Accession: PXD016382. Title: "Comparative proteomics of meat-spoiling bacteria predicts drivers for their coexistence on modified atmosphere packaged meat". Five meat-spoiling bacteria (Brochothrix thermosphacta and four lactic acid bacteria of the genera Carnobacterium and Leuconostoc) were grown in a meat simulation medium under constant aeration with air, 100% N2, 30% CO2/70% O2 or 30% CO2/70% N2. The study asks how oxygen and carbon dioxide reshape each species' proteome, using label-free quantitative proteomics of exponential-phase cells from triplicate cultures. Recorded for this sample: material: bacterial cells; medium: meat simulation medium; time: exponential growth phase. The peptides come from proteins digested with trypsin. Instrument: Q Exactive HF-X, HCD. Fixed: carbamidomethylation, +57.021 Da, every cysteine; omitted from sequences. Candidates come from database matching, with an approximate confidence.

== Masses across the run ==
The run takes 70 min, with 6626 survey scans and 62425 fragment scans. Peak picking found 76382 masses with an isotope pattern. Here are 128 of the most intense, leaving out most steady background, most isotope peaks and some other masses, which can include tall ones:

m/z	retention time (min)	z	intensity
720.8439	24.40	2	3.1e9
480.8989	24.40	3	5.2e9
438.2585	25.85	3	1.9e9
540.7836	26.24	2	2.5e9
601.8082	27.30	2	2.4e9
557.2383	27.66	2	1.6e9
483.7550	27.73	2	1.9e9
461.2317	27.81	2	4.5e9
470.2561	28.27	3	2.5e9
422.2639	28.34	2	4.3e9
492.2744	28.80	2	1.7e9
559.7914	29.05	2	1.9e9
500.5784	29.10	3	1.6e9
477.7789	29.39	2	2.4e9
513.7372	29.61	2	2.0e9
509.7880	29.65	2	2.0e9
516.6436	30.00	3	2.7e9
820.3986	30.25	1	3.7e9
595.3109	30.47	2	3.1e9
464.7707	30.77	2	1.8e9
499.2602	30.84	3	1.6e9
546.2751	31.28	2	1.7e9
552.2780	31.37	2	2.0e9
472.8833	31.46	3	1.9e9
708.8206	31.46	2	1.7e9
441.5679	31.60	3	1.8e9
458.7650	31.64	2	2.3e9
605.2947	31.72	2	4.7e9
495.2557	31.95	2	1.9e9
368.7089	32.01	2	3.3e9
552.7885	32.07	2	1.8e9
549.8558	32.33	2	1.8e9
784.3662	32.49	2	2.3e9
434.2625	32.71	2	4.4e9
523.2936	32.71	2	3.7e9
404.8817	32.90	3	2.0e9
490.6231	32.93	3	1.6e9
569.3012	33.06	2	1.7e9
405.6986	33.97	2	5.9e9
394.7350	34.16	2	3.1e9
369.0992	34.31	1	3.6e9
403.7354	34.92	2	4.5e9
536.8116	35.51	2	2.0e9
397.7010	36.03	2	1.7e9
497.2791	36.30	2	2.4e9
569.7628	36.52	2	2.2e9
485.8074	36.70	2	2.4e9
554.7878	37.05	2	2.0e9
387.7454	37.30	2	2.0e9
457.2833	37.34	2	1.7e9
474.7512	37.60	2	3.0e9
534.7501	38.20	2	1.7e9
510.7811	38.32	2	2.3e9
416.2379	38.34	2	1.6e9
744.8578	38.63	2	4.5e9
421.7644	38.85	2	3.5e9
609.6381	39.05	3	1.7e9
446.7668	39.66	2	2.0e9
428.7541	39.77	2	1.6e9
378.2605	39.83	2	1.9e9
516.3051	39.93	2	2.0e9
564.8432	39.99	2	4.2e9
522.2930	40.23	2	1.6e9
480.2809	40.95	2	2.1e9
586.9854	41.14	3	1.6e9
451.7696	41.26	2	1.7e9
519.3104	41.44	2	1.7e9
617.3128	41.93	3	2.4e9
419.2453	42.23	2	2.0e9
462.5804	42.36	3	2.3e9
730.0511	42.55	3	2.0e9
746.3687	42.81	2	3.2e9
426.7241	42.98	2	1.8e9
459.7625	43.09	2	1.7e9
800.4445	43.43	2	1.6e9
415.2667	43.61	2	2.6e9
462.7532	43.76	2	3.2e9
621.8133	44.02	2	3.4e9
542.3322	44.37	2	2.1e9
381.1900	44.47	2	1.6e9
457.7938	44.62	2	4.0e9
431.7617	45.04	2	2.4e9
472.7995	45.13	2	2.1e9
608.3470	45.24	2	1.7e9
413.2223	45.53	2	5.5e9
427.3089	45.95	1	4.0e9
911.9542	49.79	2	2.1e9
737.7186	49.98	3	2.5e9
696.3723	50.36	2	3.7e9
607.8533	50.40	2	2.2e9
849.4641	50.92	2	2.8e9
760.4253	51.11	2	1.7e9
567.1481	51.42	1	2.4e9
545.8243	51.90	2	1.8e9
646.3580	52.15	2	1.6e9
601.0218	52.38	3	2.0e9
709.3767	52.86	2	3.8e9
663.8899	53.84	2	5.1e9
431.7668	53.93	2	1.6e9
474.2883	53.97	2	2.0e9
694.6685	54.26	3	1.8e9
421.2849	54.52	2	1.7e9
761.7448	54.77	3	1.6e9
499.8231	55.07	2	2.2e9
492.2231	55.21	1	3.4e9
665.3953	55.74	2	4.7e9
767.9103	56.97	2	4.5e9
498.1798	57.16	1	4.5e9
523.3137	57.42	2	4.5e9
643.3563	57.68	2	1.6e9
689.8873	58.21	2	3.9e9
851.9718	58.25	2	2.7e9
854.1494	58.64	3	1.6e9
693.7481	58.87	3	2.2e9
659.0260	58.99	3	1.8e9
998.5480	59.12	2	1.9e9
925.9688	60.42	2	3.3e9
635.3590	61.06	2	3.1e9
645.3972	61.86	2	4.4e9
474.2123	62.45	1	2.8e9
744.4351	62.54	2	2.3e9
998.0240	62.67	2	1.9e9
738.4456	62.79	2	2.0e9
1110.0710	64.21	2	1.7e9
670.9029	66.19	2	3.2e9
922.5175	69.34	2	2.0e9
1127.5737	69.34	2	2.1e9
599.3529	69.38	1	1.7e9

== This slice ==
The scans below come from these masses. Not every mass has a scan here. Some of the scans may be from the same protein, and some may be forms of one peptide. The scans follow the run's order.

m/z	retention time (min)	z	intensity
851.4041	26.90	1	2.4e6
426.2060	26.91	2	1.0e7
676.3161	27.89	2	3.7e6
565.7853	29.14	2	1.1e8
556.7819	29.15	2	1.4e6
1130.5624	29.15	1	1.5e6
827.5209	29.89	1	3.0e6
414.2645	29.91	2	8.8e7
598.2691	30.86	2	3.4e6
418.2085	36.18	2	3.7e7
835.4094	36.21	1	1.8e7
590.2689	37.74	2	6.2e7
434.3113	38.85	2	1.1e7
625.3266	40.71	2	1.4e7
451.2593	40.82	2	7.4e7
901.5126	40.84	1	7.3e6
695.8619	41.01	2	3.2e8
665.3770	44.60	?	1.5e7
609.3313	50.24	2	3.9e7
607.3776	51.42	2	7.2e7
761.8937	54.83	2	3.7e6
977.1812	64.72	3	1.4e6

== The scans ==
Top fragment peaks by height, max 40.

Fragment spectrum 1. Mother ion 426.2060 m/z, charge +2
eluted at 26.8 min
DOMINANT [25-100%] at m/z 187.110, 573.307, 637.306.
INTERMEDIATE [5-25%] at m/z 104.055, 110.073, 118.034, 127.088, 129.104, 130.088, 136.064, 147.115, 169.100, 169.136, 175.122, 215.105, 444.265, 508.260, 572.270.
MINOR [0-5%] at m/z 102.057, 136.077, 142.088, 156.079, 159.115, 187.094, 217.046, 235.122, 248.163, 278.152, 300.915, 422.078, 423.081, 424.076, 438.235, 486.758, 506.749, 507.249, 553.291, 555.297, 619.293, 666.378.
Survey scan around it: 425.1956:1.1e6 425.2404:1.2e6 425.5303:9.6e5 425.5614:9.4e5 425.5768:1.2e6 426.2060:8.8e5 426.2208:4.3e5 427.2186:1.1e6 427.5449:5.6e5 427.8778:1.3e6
Fragment annotation: imm. E at 102.057, imm. M at 104.055, y1 at 175.122, a2 at 187.110, b2 at 215.105, y4 at 508.260, y5-H2O at 619.293, y5 at 637.306
Putative peptide: DVESM[Oxidation]VR, probability 90%
From: ATP-dependent protease ATPase subunit HslU (hslU, A0AAW9K418)

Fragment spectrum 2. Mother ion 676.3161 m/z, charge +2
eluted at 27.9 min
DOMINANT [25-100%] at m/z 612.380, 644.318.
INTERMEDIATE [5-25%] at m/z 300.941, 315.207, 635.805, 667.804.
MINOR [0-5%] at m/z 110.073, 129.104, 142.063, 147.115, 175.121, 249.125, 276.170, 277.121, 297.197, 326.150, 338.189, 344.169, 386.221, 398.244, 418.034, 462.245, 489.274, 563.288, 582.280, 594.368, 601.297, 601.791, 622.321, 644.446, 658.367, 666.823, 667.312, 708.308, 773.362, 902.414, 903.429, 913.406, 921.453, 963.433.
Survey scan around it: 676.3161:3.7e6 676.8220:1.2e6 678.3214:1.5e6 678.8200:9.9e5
Fragment annotation: y1 at 175.121, y3-CH4SO at 386.221, b5 at 644.318, precursor-H2O(2+) at 667.312, precursor-NH3(2+) at 667.804, y5 at 708.308, b6 at 773.362, b7 at 902.414
Putative peptide: RMQLDEEM[Oxidation]QR, probability 60%
From: ATP-dependent protease ATPase subunit HslU (hslU, A0AAW9K418), if the peptide is right

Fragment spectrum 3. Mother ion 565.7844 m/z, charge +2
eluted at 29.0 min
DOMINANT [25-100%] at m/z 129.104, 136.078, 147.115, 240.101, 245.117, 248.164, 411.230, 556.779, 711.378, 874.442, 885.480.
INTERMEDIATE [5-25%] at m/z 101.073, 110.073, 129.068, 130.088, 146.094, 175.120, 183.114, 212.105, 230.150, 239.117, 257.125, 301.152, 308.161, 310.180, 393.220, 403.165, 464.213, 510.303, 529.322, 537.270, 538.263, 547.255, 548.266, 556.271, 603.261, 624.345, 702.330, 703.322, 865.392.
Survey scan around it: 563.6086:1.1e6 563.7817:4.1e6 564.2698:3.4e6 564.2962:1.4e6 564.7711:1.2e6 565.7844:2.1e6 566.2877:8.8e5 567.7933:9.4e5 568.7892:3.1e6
Fragment annotation: a1 at 101.073, y1-H2O at 129.104, y1-NH3 at 130.088, imm. Y at 136.078, y1 at 147.115, y2-H2O at 230.150, b2-H2O at 239.117, b2-NH3 at 240.101, y2 at 248.164, b2 at 257.125, y3-H2O at 393.220, b3-NH3 at 403.165, y3 at 411.230, y4 at 510.303, precursor-H2O(2+) at 556.779, b5-H2O at 603.261, y5 at 624.345, b6-H2O at 702.330, y6 at 711.378, b7-H2O at 865.392, y7 at 874.442
Putative peptide: QQYSNVYTK, probability 99%
From: ATP-dependent protease ATPase subunit HslU (hslU, A0AAW9K418)

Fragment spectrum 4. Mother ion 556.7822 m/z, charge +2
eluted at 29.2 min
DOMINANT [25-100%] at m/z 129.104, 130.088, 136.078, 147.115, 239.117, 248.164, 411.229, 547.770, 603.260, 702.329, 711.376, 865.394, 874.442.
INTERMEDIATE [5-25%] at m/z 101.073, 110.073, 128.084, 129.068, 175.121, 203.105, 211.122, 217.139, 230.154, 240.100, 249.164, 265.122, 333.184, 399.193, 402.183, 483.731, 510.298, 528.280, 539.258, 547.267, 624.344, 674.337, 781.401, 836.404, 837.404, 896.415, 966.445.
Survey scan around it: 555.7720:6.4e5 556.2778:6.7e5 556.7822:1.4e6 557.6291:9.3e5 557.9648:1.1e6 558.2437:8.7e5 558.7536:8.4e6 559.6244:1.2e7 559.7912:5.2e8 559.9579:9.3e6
Fragment annotation: no assignments
Putative peptide: none found

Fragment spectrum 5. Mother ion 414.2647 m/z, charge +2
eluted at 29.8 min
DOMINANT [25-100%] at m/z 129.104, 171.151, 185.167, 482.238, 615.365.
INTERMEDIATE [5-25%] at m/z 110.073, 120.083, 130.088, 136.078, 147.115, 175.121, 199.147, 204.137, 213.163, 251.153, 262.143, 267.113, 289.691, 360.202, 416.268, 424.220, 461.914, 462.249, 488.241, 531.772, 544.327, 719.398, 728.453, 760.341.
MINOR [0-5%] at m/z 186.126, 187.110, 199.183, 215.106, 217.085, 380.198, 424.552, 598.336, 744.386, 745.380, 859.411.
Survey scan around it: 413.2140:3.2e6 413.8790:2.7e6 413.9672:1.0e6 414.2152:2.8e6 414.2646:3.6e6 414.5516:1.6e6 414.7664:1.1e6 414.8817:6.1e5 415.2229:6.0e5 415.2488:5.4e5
Fragment annotation: y1 at 175.121, a2 at 185.167, b2 at 213.163, y3 at 416.268, y4 at 544.327, y5-NH3 at 598.336, y5 at 615.365, y6 at 728.453
Putative peptide: VIAQQIR, probability 99%
From: ATP-dependent protease ATPase subunit HslU (hslU, A0AAW9K418)

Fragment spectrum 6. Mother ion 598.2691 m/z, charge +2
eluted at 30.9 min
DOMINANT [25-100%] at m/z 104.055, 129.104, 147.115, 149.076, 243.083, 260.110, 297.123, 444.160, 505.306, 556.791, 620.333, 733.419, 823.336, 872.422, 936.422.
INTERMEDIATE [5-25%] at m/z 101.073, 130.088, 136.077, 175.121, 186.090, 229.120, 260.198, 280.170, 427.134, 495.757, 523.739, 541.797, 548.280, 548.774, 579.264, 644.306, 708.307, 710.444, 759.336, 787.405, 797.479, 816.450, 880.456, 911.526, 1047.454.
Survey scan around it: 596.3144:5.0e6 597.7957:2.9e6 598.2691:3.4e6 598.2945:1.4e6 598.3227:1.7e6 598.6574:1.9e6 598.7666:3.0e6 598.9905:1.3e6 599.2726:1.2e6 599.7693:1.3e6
Fragment annotation: imm. Q at 101.073, imm. M at 104.055, y1 at 175.121, b2-NH3 at 243.083, b2 at 260.110, y8-H2O(2+) at 523.739, y4 at 579.264, y5-CH4SO at 644.306, y5 at 708.307, y6-CH4SO at 759.336, y6 at 823.336, y7-CH4SO at 872.422, y7 at 936.422, y8-NH3 at 1047.454
Putative peptide: MQLDEEM[Oxidation]QR, probability 99%
From: ATP-dependent protease ATPase subunit HslU (hslU, A0AAW9K418)
Likely co-fragmented peptide: EGQM[Oxidation]LDSGTIK, 2+, precursor 597.80. Ions: y1 at 147.115, y2 at 260.198, y5 at 505.306, y6 at 620.333, y7 at 733.419, y8 at 880.456

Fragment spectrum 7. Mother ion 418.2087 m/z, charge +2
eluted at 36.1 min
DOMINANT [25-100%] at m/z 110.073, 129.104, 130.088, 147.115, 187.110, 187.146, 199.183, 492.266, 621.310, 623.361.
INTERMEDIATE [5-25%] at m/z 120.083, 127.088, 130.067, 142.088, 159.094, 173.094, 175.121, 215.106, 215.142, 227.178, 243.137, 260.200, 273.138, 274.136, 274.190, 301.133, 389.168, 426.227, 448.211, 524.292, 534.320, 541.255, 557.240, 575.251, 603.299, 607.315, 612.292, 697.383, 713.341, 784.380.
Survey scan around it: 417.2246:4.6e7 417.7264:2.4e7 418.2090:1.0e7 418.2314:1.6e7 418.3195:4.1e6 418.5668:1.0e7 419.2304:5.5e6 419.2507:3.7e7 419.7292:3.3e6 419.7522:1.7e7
Against scan 1, this peptide measures about 15.99 Da lighter. The peaks in common include scan 1's b2 and y1. Moved by the same mass: that scan's y4 to 492.266, y5 to 621.310.
Fragment annotation: y1 at 175.121, a2 at 187.110, b2 at 215.106, y2 at 274.190, y4 at 492.266, y5-H2O at 603.299, y5 at 621.310
Putative peptide: DVESMVR, probability 90%
From: ATP-dependent protease ATPase subunit HslU (hslU, A0AAW9K418)

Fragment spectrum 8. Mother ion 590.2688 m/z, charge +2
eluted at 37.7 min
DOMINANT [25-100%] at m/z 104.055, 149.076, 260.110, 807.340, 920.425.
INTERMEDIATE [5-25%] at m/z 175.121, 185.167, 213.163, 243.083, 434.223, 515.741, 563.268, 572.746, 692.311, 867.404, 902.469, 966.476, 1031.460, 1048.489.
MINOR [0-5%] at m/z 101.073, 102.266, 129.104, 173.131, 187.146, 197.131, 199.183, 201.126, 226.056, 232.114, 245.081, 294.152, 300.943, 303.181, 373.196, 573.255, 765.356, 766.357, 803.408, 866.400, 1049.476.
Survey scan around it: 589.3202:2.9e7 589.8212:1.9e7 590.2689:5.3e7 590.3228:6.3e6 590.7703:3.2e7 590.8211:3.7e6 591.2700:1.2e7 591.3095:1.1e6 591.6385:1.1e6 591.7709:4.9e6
Against scan 6, this peptide measures about 16.00 Da lighter. The peaks in common include that scan's b2 and y1. Moved by the same mass: that scan's y4 to 563.268, y5 to 692.311, y6 to 807.340, y7 to 920.425.
Fragment annotation: imm. Q at 101.073, imm. M at 104.055, y1 at 175.121, a2 at 232.114, b2-NH3 at 243.083, internal DE at 245.081, b2 at 260.110, y2 at 303.181, b3 at 373.196, y3 at 434.223, y8-H2O(2+) at 515.741, y4 at 563.268, y5 at 692.311, y6 at 807.340, y7 at 920.425, y8-NH3 at 1031.460, y8 at 1048.489
Putative peptide: MQLDEEMQR, probability 99%
From: ATP-dependent protease ATPase subunit HslU (hslU, A0AAW9K418)

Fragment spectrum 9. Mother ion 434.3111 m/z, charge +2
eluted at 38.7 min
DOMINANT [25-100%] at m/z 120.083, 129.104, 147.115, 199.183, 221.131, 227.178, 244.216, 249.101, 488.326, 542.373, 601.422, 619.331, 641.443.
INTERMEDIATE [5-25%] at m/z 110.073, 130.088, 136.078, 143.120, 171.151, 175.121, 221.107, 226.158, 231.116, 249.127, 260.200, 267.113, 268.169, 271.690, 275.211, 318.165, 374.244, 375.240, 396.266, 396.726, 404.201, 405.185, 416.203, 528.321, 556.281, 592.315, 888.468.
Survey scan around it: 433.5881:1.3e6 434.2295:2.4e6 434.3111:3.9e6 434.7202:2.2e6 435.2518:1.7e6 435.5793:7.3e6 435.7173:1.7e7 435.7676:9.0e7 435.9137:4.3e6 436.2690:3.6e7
Fragment annotation: y1-H2O at 129.104, y1-NH3 at 130.088, y1 at 147.115, a2 at 199.183, b2 at 227.178, internal PGI at 268.169, y5(2+) at 271.690, y2 at 275.211, internal PGIK at 396.266, y5 at 542.373, y6 at 641.443
Putative peptide: LLVPGIKK, probability 95%
From: ATP-dependent protease ATPase subunit HslU (hslU, A0AAW9K418)

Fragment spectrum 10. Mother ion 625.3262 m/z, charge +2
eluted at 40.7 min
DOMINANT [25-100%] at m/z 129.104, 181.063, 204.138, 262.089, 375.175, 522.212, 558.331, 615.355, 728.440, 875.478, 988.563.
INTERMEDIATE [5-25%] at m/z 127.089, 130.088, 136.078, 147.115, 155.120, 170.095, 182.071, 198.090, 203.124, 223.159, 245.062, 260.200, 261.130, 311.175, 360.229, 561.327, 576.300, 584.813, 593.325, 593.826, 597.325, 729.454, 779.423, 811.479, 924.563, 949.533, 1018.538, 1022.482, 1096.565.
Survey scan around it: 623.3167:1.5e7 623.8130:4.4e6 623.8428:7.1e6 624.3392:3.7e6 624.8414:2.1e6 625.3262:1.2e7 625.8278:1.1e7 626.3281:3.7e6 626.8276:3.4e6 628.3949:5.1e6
Fragment annotation: y1-H2O at 129.104, y1-NH3 at 130.088, y1 at 147.115, b2-CH4SO at 198.090, y2 at 204.138, b2-NH3 at 245.062, internal M[Oxidation]L at 261.130, b2 at 262.089, b3-CH4SO at 311.175, y4 at 360.229, b3 at 375.175, b4 at 522.212, y6 at 558.331, precursor-CH4SO(2+) at 593.325, precursor-CH4SO(2+) iso1 at 593.826, y7 at 615.355, y8 at 728.440, y9-CH4SO at 811.479, y9 at 875.478, y10-CH4SO at 924.563, y10 at 988.563
Putative peptide: NM[Oxidation]LM[Oxidation]IGPTGVGK, probability 99%
From: ATP-dependent protease ATPase subunit HslU (hslU, A0AAW9K418)

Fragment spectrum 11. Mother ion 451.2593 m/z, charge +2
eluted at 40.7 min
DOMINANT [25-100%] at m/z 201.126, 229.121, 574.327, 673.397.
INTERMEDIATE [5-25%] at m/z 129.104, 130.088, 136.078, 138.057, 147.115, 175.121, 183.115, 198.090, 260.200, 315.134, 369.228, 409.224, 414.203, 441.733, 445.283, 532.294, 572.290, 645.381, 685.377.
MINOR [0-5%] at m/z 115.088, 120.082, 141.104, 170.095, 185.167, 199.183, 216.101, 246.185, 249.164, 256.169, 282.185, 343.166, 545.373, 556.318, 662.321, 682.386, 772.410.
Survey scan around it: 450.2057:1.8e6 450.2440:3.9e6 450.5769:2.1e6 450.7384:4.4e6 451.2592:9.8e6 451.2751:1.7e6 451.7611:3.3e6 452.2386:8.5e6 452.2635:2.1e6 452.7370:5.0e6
Fragment annotation: y1-H2O at 129.104, y1-NH3 at 130.088, y1 at 147.115, a2 at 201.126, b2 at 229.121, y2 at 260.200, internal ENA at 315.134, internal VEN at 343.166, internal VENA at 414.203, y4 at 445.283, y5-H2O at 556.318, y5 at 574.327, y6 at 673.397
Putative peptide: DLVENAIK, probability 90%
From: ATP-dependent protease ATPase subunit HslU (hslU, A0AAW9K418)
Likely co-fragmented peptide: QSIYSFR, 2+, precursor 450.74. Ions: y1 at 175.121, b2 at 216.101, y3 at 409.224, y4 at 572.290, y5 at 685.377, y6 at 772.410

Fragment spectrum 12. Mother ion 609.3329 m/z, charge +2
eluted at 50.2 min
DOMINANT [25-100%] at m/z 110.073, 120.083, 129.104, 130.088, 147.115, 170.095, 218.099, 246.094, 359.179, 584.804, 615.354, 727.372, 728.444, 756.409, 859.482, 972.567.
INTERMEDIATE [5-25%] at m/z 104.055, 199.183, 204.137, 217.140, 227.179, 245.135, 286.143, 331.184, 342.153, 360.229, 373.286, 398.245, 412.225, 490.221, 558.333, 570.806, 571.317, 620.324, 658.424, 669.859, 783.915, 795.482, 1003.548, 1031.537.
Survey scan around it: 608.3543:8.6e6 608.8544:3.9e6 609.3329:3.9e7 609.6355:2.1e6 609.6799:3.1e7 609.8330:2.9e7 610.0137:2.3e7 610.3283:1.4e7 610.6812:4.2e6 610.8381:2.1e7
Compared with scan 10, the neutral mass is about 31.99 Da lighter. Shared peaks include that scan's y1, y2, y4, y6, y7 and y8. Shifted by that mass: scan 10's b4 to 490.221.
Fragment annotation: imm. M at 104.055, y1-H2O at 129.104, y1-NH3 at 130.088, y1 at 147.115, y2 at 204.137, internal ML-CO at 217.140, a2 at 218.099, internal ML at 245.135, b2 at 246.094, a3 at 331.184, b3-NH3 at 342.153, b3 at 359.179, y4 at 360.229, internal PTGVG at 412.225, b4 at 490.221, y6 at 558.333, y7 at 615.354, y8 at 728.444, y9 at 859.482, y10 at 972.567
Putative peptide: NMLMIGPTGVGK, probability 99%
From: ATP-dependent protease ATPase subunit HslU (hslU, A0AAW9K418)
Likely co-fragmented peptide: DRVLASNFGAHAVDLLK, 3+, precursor 609.34. Ions: y3 at 373.286, y6 at 658.424, b7 at 756.409, y7 at 795.482, b10 at 1031.537

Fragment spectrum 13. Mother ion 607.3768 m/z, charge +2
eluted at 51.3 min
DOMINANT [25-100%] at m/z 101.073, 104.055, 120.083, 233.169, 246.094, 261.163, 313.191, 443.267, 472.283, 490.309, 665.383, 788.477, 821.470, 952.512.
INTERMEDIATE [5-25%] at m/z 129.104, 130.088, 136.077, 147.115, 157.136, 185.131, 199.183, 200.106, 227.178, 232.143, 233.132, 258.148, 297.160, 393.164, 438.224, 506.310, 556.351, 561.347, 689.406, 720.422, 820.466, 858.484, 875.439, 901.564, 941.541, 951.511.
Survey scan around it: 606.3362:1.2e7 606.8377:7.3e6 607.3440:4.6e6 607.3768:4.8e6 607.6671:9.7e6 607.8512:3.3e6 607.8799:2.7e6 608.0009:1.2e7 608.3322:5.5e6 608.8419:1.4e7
Fragment annotation: imm. Q at 101.073, imm. F at 120.083, y1-H2O at 129.104, y1-NH3 at 130.088, y1 at 147.115, a2 at 157.136, b2 at 185.131, internal QAP at 297.160, b3 at 313.191, y4 at 490.309, y5 at 561.347, y6 at 689.406, y7 at 788.477, y8 at 901.564
Putative peptide: LAQLVQAPFVK, probability 99%
From: ATP-dependent protease ATPase subunit HslU (hslU, A0AAW9K418)
Likely co-fragmented peptide: FLMTYLPAQK, 2+, precursor 606.34. Ions: b2 at 261.163, y4 at 443.267, y5 at 556.351, y7 at 820.466, y8 at 951.511

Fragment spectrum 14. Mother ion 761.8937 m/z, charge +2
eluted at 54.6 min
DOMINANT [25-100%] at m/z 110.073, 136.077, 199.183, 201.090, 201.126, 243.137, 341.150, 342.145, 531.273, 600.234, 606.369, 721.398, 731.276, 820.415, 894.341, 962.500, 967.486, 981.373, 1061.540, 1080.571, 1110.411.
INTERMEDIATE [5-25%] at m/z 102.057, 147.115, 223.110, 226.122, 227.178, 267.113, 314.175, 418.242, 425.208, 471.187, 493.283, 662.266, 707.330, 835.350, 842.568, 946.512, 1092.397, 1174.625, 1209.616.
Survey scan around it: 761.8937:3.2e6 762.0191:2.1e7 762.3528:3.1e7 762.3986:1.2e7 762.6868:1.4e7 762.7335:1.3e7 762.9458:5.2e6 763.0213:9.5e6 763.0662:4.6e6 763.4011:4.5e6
Fragment annotation: a1 at 102.057, y1 at 147.115, b2 at 201.090, b3 at 314.175, b4-H2O at 425.208, y6 at 707.330, y7 at 820.415, y8 at 967.486, y9 at 1080.571, y10 at 1209.616
Putative peptide: EALELFIQEESSK, probability 99%
From: ATP-dependent protease ATPase subunit HslU (hslU, A0AAW9K418)

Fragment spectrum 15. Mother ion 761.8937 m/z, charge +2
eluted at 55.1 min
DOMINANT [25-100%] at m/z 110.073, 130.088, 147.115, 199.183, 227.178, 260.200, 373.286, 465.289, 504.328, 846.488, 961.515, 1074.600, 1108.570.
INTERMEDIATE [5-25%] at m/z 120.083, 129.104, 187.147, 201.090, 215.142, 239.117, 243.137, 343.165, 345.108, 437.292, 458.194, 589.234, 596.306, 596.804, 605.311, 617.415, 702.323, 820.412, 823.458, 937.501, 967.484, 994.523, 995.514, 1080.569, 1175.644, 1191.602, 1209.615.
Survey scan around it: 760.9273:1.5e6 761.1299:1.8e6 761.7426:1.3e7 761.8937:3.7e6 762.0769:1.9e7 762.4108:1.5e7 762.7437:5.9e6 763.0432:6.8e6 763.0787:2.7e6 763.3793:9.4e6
The same precursor as scan 14 and at about the same time. The peaks in common include scan 14's b2, y1, y7, y8, y9 and y10.
Fragment annotation: imm. F at 120.083, y1-H2O at 129.104, y1-NH3 at 130.088, y1 at 147.115, b2 at 201.090, y10-H2O(2+) at 596.306, y10-NH3(2+) at 596.804, y10(2+) at 605.311, y7 at 820.412, y8 at 967.484, y9 at 1080.569, y10-H2O at 1191.602, y10 at 1209.615
Putative peptide: EALELFIQEESSK, probability 99%
From: ATP-dependent protease ATPase subunit HslU (hslU, A0AAW9K418)
Likely co-fragmented peptide: IITHPNFNGNTLDNDIMLIK, 3+, precursor 761.74. Ions: b2 at 227.178, y2 at 260.200, y3 at 373.286, b4 at 465.289, y4 at 504.328, y5 at 617.415, b7 at 823.458, y7 at 846.488, b8 at 937.501, y8 at 961.515, b9 at 994.523, y9 at 1074.600, b10 at 1108.570, y10 at 1175.644

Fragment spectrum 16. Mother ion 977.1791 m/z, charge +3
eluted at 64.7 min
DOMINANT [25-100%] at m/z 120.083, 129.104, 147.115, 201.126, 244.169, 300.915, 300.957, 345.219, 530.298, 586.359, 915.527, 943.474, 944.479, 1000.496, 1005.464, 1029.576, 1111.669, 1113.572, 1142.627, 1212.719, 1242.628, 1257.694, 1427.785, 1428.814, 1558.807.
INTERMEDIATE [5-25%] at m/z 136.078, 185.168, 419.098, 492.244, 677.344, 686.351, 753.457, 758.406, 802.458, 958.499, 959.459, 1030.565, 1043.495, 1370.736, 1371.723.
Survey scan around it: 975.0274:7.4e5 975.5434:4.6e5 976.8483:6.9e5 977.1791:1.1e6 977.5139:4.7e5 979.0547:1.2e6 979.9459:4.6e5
Fragment annotation: y1-H2O at 129.104, y1 at 147.115, internal TV at 201.126, y2 at 244.169, y3 at 345.219, b10-NH3(2+) at 492.244, b5 at 530.298, y6 at 586.359, b13-NH3(2+) at 677.344, b7 at 758.406, y9 at 915.527, b9 at 943.474, b9 iso1 at 944.479, b10 at 1000.496, y10 at 1029.576, b11 at 1113.572, y11 at 1142.627, b12 at 1242.628, y12 at 1257.694, y13 at 1370.736, y14 at 1427.785, y15 at 1558.807
Putative peptide: KTVNSPMNAGLEQMGIDLNDTLGALTPK at M+1, probability 98%
From: ATP-dependent protease ATPase subunit HslU (hslU, A0AAW9K418)

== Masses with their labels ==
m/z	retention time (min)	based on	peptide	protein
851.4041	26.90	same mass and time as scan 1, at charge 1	DVESM[Oxidation]VR	hslU
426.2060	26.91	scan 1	DVESM[Oxidation]VR	hslU
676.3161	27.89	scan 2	RMQLDEEM[Oxidation]QR (uncertain)	hslU, if the peptide is right
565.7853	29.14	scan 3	QQYSNVYTK	hslU
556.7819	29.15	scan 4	unassigned	-
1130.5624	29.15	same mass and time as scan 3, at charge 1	QQYSNVYTK	hslU
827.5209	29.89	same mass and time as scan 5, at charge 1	VIAQQIR	hslU
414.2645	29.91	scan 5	VIAQQIR	hslU
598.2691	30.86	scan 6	MQLDEEM[Oxidation]QR	hslU
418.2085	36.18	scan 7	DVESMVR	hslU
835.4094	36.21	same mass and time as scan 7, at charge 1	DVESMVR	hslU
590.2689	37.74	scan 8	MQLDEEMQR	hslU
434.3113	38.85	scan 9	LLVPGIKK	hslU
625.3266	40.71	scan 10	NM[Oxidation]LM[Oxidation]IGPTGVGK	hslU
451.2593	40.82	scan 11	DLVENAIK	hslU
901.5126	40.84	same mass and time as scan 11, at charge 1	DLVENAIK	hslU
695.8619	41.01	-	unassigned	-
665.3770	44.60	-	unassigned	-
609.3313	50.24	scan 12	NMLMIGPTGVGK	hslU
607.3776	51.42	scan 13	LAQLVQAPFVK	hslU
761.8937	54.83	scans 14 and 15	EALELFIQEESSK	hslU
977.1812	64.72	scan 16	KTVNSPMNAGLEQMGIDLNDTLGALTPK at M+1	hslU

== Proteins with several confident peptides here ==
- Scans 1, 3, 5, 6, 7, 8, 9, 10, 11, 12, 13, 14, 15 and 16: 10 peptides of ATP-dependent protease ATPase subunit HslU (hslU, A0AAW9K418). These scans cover residues 41-49, 55-66, 73-83, 98-112, 117-125, 137-144, 187-193, 211-238 and 249-261 of its 471 residues. Scan 2 may belong here too.